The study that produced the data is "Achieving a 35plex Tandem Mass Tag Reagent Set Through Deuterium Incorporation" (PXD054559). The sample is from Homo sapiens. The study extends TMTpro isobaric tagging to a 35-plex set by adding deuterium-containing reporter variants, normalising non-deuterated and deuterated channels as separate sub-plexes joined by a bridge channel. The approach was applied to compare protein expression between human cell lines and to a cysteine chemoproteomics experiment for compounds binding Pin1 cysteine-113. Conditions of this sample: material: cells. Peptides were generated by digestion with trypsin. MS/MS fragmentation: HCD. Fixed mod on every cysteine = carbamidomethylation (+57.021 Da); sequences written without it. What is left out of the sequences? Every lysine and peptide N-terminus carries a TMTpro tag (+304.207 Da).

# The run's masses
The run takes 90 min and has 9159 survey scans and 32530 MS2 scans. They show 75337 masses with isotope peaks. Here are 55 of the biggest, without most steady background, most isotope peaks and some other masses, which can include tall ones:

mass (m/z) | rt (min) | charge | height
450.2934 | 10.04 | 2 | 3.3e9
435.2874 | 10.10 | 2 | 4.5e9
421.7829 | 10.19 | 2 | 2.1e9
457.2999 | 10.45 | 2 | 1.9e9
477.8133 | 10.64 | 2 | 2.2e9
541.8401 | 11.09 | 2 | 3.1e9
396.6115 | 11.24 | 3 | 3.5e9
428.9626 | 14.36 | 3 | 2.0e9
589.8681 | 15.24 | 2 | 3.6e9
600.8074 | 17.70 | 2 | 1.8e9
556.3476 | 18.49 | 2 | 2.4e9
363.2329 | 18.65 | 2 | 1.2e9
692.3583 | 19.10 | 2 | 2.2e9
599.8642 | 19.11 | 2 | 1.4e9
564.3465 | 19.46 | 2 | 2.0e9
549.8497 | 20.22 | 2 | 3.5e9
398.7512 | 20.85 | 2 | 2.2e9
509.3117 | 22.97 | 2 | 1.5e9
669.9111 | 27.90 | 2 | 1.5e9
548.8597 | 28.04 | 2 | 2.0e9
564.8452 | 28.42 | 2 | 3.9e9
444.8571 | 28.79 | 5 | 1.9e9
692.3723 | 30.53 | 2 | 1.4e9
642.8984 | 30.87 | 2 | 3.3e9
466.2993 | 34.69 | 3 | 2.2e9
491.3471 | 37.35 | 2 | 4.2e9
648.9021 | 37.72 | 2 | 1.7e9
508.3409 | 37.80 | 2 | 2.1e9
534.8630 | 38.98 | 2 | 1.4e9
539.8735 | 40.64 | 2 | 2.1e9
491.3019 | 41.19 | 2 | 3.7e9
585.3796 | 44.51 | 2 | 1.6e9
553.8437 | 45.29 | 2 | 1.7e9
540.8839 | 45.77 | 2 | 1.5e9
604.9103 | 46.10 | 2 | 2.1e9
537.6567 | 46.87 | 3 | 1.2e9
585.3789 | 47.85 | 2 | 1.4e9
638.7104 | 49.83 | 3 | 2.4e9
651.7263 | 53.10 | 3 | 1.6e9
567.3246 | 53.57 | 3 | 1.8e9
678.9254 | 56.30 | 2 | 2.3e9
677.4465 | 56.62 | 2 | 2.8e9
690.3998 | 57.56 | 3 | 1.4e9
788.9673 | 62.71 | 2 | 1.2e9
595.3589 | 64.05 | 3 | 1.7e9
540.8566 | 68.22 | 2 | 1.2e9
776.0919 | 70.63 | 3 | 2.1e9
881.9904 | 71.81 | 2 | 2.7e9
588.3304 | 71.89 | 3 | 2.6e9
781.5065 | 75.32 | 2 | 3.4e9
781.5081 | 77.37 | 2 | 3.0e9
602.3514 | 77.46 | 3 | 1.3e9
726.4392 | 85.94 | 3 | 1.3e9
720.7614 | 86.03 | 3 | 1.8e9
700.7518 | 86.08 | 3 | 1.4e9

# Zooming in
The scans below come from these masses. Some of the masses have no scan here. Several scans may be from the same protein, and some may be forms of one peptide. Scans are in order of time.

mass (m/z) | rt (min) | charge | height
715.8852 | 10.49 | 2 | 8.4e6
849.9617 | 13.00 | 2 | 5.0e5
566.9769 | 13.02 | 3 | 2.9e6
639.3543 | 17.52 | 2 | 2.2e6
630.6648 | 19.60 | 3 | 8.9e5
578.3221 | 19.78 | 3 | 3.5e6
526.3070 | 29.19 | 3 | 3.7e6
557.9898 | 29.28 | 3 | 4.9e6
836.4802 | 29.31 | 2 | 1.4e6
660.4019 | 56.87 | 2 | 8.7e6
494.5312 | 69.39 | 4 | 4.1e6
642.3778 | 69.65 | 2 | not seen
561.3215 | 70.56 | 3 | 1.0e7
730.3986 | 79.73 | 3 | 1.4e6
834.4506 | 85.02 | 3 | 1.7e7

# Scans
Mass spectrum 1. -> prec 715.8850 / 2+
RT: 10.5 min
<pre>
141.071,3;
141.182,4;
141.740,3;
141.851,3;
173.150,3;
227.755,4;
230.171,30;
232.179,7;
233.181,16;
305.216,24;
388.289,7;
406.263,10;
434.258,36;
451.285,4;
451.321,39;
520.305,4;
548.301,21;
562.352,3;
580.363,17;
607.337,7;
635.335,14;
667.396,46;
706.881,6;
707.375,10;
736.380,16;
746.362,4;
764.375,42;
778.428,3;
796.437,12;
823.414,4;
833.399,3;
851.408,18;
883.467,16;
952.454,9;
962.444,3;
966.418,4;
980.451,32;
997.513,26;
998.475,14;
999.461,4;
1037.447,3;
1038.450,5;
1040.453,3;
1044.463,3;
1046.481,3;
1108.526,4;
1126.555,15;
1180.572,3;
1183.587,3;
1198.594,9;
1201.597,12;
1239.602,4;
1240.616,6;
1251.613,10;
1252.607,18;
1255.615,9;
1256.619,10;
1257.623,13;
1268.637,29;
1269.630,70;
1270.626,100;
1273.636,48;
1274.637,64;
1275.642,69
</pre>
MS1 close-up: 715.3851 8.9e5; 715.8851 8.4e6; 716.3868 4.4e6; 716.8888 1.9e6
Fragment annotation: intact tag = 305.216; a1 = 406.263; b1 = 434.258; y1 = 451.321; a2 = 520.305; b2 = 548.301; y2-H2O = 562.352; y2 = 580.363; a3 = 607.337; b3 = 635.335; y3 = 667.396; parent-H2O++ = 706.881; parent-NH3++ = 707.375; a4 = 736.380; b4-H2O = 746.362; b4 = 764.375; y4-H2O = 778.428; y4 = 796.437; a5 = 823.414; b5-H2O = 833.399; b5 = 851.408; y5 = 883.467; a6 = 952.454; b6-H2O = 962.444; b6 = 980.451; y6 = 997.513
Peptide matches:
1. ENSESEK (confident, 99%)

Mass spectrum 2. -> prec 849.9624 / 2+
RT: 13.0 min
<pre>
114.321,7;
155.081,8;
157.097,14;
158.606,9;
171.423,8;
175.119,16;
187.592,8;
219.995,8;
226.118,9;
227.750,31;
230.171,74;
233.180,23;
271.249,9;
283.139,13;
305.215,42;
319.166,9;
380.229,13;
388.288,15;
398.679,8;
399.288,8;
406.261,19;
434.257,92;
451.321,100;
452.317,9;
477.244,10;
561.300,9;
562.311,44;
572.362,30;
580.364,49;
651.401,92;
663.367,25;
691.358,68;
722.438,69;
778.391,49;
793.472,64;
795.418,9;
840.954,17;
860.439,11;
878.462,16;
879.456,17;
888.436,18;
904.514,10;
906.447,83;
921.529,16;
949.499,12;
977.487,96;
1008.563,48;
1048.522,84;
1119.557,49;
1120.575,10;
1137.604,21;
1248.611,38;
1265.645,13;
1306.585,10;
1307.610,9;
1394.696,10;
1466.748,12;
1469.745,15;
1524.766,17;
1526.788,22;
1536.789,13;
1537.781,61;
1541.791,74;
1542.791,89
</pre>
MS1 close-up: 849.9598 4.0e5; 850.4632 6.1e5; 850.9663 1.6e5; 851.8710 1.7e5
Fragment annotation: intact tag = 305.215; a1 = 406.261; b1 = 434.257; y1 = 451.321; b2 = 562.311; y2 = 580.364; y3 = 651.401; a3 = 663.367; b3 = 691.358; y4 = 722.438; b4 = 778.391; y5 = 793.472; parent-H2O++ = 840.954; b5-H2O = 888.436; y6-NH3 = 904.514; b5 = 906.447; y6 = 921.529; b6 = 977.487; y7 = 1008.563; b7 = 1048.522; b8 = 1119.557; y8-NH3 = 1120.575; y8 = 1137.604; b9 = 1248.611
Peptide matches:
1. EQESQAAAEK (confident, 99%)

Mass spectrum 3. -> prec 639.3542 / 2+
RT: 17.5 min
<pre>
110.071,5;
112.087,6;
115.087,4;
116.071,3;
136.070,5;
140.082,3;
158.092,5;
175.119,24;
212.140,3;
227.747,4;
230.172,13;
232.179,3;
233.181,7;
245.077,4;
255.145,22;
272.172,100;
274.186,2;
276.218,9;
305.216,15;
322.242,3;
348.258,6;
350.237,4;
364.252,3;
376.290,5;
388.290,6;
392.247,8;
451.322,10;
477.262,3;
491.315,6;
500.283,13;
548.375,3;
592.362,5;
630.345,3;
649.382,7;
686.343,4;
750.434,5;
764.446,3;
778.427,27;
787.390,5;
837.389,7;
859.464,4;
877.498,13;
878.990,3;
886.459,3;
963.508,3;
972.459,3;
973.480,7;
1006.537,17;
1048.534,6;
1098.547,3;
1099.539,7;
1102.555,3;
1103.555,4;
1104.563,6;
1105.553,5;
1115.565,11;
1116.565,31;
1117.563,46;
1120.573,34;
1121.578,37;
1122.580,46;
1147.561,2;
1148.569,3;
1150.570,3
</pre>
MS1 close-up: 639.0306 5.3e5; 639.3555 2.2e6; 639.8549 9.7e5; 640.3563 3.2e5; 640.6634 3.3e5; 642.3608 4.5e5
Fragment annotation: imm R-NH3 = 112.087; y1-NH3 = 158.092; y1 = 175.119; y2-NH3 = 255.145; y2 = 272.172; intact tag = 305.216; a1 = 364.252; b1 = 392.247; b2 = 491.315; y4 = 500.283; b3 = 592.362; parent-H2O++ = 630.345; b4 = 649.382; y6 = 686.343; a5 = 750.434; b5 = 778.427; y7 = 787.390; b6 = 877.498; y8 = 886.459; b7 = 1006.537
Peptide matches:
1. SVTGEVEPR (confident, 99%)

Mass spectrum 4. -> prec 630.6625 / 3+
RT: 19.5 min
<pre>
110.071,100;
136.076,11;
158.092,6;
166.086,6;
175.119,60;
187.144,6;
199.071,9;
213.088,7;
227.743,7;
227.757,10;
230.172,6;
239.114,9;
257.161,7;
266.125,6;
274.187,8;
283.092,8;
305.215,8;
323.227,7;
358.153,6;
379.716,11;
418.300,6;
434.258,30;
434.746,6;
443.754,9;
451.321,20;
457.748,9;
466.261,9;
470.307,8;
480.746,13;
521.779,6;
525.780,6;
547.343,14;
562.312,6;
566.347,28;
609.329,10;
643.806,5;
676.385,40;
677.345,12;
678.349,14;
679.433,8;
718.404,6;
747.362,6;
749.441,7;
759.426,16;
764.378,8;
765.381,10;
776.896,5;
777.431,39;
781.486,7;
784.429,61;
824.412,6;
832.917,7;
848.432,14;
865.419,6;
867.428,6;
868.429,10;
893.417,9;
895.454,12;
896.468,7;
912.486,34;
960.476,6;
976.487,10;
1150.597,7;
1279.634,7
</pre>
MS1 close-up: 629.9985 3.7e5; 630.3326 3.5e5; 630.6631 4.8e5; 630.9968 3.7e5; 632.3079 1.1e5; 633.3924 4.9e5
Fragment annotation: imm H = 110.071; y1-NH3 = 158.092; y1 = 175.119; TH internal = 239.114; y2-NH3 = 257.161; HQ internal = 266.125; y2 = 274.187; intact tag = 305.215; b1 = 434.258; b5++ = 457.748; y4-CH4SO = 470.307; b6++ = 521.779; b2 = 547.343; parent-CH4SO+++ = 609.329; b3 = 676.385; a4 = 749.441; b4-H2O = 759.426; b4 = 777.431; y7-CH4SO = 784.429; y7 = 848.432; y8-CH4SO = 912.486; y8 = 976.487; y10-CH4SO = 1150.597; y11-CH4SO = 1279.634
Peptide matches:
1. EIETHQGQEM[Oxidation]LVR (confident, 99%)
Apparently also in the isolation window: EQDSESQTLDK (3+, m/z 630.00): y1 = 451.321; b2 = 562.312; y2 = 566.347; b3 = 677.345; y3 = 679.433; b4 = 764.378; b5 = 893.417

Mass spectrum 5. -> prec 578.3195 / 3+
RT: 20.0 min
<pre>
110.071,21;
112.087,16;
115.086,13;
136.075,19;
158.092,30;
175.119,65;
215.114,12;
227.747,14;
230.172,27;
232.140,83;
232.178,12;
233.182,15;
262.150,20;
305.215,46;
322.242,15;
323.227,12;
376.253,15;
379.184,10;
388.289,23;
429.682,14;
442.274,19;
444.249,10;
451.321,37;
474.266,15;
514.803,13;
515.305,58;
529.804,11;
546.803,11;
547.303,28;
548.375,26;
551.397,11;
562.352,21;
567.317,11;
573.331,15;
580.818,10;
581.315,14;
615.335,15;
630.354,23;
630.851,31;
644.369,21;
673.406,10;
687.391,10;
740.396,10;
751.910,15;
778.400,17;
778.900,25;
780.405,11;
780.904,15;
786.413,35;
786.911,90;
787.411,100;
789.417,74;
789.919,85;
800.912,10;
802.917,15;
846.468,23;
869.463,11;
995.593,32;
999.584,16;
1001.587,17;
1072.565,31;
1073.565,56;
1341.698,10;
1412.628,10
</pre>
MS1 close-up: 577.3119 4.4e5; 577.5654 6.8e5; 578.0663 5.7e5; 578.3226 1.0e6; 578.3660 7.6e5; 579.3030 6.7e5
Fragment annotation: imm R-NH3 = 112.087; y1-NH3 = 158.092; y1 = 175.119; y2-NH3 = 215.114; y2 = 232.140; intact tag = 305.215; b1 = 376.253; b5++ = 444.249; y4 = 474.266; y5 = 573.331; b8++ = 580.818; b8++ isotope = 581.315; b9++ = 630.354; b9++ isotope = 630.851; b3-NH3 = 644.369; y8 = 846.468; y10 = 1072.565
Peptide matches:
1. AERPESSVVLEGR (confident, 99%)

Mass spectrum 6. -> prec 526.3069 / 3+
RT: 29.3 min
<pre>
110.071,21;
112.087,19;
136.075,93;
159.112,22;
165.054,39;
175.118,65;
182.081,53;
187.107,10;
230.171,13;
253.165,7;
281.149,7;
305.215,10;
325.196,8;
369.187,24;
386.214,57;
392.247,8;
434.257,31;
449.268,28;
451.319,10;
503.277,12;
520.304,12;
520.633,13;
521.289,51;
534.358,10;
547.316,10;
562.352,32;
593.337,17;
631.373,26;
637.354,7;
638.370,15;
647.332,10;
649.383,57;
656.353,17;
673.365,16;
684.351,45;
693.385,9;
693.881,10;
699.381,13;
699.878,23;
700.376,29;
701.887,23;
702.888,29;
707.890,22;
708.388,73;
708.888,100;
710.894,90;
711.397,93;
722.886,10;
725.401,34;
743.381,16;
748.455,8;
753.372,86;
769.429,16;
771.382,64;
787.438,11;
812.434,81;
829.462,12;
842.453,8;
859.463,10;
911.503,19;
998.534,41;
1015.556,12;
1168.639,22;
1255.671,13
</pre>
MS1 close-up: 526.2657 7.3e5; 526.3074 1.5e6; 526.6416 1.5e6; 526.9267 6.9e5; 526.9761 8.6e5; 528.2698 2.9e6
Fragment annotation: imm R-NH3 = 112.087; y1 = 175.118; intact tag = 305.215; y3-NH3 = 369.187; y3 = 386.214; b1 = 392.247; b2 = 449.268; parent-H2O+++ = 520.304; parent-NH3+++ = 520.633; a3 = 534.358; b3 = 562.352; y11++ = 593.337; b4-H2O = 631.373; y5-NH3 = 638.370; b4 = 649.383; b11-NH3++ = 693.385; b11-NH3++ isotope = 693.881; y6-NH3 = 725.401; b5 = 748.455; y7-NH3 = 812.434; y7 = 829.462; y8-NH3 = 911.503; y9-NH3 = 998.534; y9 = 1015.556; y11-NH3 = 1168.639
Peptide matches:
1. SGLSVSSLRPNR (confident, 99%)

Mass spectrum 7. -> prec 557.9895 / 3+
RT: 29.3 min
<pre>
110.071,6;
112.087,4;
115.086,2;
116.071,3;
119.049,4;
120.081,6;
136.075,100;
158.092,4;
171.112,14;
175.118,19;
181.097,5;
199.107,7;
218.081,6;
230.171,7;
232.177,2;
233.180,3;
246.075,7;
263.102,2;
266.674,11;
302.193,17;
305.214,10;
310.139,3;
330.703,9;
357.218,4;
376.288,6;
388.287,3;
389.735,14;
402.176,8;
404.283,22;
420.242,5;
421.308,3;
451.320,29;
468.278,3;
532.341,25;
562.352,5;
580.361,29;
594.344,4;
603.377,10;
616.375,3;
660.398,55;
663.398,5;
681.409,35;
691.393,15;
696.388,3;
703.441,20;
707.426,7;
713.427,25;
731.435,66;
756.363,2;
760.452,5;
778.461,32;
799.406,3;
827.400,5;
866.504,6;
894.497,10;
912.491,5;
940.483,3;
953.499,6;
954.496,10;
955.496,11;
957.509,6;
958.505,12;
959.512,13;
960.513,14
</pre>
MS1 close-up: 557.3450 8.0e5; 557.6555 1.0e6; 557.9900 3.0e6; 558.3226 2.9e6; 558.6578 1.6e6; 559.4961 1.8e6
Fragment annotation: imm Y = 136.075; PT-CO internal = 171.112; PT-H2O internal = 181.097; PT internal = 199.107; intact tag = 305.214; a1 = 376.288; y4++ = 389.735; b1 = 404.283; y1 = 451.320; b2 = 532.341; y2-H2O = 562.352; y2 = 580.361; b3 = 603.377; b4 = 660.398; y3-H2O = 663.398; y3 = 681.409; a5 = 703.441; b5-H2O = 713.427; b5 = 731.435; y4-H2O = 760.452; y4 = 778.461; a6 = 866.504; b6 = 894.497
Peptide matches:
1. VQAGAYPTEK (confident, 99%)

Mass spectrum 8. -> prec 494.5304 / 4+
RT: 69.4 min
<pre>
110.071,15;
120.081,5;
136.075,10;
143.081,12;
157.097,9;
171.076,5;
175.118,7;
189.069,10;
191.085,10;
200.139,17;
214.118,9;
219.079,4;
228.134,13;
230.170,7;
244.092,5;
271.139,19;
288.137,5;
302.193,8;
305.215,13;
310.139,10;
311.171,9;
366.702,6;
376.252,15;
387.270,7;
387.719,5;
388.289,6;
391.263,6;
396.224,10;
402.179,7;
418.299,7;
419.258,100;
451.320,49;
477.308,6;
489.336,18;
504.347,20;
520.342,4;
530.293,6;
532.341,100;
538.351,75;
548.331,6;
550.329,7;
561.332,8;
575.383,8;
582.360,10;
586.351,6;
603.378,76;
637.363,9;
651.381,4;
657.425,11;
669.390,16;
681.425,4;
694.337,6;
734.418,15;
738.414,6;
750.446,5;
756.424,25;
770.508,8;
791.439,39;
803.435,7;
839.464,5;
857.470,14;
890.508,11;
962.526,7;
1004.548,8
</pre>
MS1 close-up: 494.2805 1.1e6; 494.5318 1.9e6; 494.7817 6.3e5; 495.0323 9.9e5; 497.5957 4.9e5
Fragment annotation: imm Y = 136.075; y1 = 175.118; intact tag = 305.215; b1 = 376.252; y3 = 387.270; y9++ = 530.293; y4 = 550.329; b3 = 561.332; y5 = 637.363; y6 = 750.446; b6 = 803.435; y8 = 962.526
Peptide matches:
1. AANNGALPPDLSYIVR (fairly confident, 90%)
Apparently also in the isolation window: NLAMGVNLTSMSK (4+, m/z 494.28): y1 = 451.320; b2 = 532.341; y2 = 538.351; b3 = 603.378; y3 = 669.390; b4 = 734.418; y4 = 756.424; b5 = 791.439; y5 = 857.470; b6 = 890.508; b7 = 1004.548

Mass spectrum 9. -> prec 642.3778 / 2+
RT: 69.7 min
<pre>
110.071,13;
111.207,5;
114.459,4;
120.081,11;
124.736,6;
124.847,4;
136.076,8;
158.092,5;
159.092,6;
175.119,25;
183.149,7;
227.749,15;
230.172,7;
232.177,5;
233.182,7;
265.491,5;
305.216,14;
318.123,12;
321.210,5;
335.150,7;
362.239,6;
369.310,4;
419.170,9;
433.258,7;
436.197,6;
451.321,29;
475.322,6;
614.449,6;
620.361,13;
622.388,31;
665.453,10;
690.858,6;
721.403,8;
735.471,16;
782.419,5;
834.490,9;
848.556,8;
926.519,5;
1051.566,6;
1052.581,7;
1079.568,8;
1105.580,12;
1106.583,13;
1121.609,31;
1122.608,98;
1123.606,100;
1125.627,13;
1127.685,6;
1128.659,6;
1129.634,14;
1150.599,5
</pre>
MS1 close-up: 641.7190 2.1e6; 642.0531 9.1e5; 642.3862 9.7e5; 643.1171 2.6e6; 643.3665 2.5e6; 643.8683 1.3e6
Fragment annotation: imm F = 120.081; y1-NH3 = 158.092; y1 = 175.119; intact tag = 305.216; y2-NH3 = 318.123; y2 = 335.150; b1 = 362.239; y3-NH3 = 419.170; y3 = 436.197; b2 = 475.322; b3 = 622.388; b4 = 735.471; b5 = 848.556
Peptide matches:
1. GLFILTCR (confident, 99%)

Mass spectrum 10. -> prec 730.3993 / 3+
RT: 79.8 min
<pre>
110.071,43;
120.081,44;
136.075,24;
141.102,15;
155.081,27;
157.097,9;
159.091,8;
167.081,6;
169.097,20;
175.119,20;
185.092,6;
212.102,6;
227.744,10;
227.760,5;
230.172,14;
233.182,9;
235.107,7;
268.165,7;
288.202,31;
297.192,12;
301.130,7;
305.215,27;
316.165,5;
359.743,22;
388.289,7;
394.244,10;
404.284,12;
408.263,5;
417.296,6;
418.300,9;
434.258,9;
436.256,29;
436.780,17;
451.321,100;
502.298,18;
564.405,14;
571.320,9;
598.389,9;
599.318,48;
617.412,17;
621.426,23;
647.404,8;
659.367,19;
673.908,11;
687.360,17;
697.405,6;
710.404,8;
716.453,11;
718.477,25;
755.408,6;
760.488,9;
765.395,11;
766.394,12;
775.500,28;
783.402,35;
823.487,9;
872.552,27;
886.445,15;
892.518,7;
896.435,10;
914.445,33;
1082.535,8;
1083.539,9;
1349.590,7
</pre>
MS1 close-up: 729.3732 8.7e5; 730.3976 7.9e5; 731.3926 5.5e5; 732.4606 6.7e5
Fragment annotation: imm F = 120.081; imm Y = 136.075; PA-CO internal = 141.102; PG internal = 155.081; PS-CO internal = 157.097; PS-H2O internal = 167.081; PA internal = 169.097; PS internal = 185.092; GPG internal = 212.102; FS internal = 235.107; PGI internal = 268.165; intact tag = 305.215; PAF internal = 316.165; y4++ = 359.743; a1 = 408.263; b1 = 436.256; y6++ = 436.780; y1 = 451.321; y2 = 564.405; a2 = 571.320; b2 = 599.318; y3 = 621.426; y4 = 718.477; a4 = 755.408; b4-H2O = 765.395; b4-H2O isotope = 766.394; y5 = 775.500; b4 = 783.402; y6 = 872.552; a5 = 886.445; b5-H2O = 896.435; b5 = 914.445; b7 = 1082.535; b7 isotope = 1083.539
Peptide matches:
1. MYPSMPAFSPGPGIK via the M+1 peak (confident, 99%)

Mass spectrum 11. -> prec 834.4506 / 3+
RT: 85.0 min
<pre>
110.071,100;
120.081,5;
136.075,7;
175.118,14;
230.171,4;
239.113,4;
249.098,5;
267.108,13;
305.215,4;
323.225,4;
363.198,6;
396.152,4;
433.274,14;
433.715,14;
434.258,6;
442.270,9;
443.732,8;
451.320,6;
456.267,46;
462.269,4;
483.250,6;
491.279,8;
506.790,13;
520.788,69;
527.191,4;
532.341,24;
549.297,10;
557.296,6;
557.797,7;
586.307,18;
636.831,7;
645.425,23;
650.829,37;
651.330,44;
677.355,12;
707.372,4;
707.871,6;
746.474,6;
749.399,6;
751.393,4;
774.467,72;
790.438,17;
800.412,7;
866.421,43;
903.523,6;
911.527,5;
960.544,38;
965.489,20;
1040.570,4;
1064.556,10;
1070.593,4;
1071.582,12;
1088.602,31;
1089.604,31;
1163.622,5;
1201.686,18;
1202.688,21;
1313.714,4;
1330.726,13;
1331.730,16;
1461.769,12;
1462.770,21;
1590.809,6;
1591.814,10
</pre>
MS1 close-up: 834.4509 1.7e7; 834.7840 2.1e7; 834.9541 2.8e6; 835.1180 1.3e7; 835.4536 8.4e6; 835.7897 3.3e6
Fragment annotation: imm H = 110.071; y1 = 175.118; EH-CO internal = 239.113; EH-H2O internal = 249.098; EH internal = 267.108; intact tag = 305.215; y3 = 363.198; EHE internal = 396.152; b1 = 433.274; b5++ = 456.267; y4 = 462.269; b6++ = 520.788; EHEM internal = 527.191; b2 = 532.341; y5 = 549.297; b7++ = 586.307; b3 = 645.425; b8++ = 650.829; b8++ isotope = 651.330; y6 = 677.355; b9++ = 707.372; b9++ isotope = 707.871; a4 = 746.474; b4 = 774.467; y7 = 790.438; y8 = 903.523; b5 = 911.527; y9 = 960.544; b6 = 1040.570; y10-H2O = 1070.593; y10-NH3 = 1071.582; y10 = 1088.602; y10 isotope = 1089.604; y11 = 1201.686; y11 isotope = 1202.688; y12-NH3 = 1313.714; y12 = 1330.726; y12 isotope = 1331.730; y13 = 1461.769; y13 isotope = 1462.770; y14 = 1590.809; y14 isotope = 1591.814
Peptide matches:
1. QVLEHEMEIQGLLQSVSTR (confident, 99%)

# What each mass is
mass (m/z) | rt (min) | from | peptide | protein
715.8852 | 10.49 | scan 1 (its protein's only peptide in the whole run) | ENSESEK | PPIG (rests on one peptide)
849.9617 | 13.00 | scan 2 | EQESQAAAEK | PDE4DIP
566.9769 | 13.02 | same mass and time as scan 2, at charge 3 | EQESQAAAEK | PDE4DIP
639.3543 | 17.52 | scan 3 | SVTGEVEPR | CSTF2 (or a close relative)
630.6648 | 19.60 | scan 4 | EIETHQGQEM[Oxidation]LVR | FAM111A
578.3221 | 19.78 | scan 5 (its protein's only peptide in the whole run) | AERPESSVVLEGR | LPIN3 (rests on one peptide)
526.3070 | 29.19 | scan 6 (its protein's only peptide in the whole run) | SGLSVSSLRPNR | EEF1D (rests on one peptide)
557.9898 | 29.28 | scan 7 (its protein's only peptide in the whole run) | VQAGAYPTEK | NGDN (rests on one peptide)
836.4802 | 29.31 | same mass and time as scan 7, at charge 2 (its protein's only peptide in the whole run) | VQAGAYPTEK | NGDN (rests on one peptide)
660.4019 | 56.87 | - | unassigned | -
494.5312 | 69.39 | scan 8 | AANNGALPPDLSYIVR | CYC1
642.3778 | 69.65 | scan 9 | GLFILTCR | FAM111A
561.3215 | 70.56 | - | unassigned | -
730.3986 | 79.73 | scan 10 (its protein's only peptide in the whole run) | MYPSMPAFSPGPGIK via the M+1 peak | SREBF1 (rests on one peptide)
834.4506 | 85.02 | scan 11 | QVLEHEMEIQGLLQSVSTR | PDE4DIP

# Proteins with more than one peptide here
- Scans 2 and 11: 2 peptides of Myomegalin (PDE4DIP, Q5VU43). These scans cover residues 637-665 of its 2346 residues.
- Scans 4 and 9: 2 peptides of Serine protease FAM111A (FAM111A, Q96PZ2). These scans cover residues 117-129 and 377-384 of its 611 residues.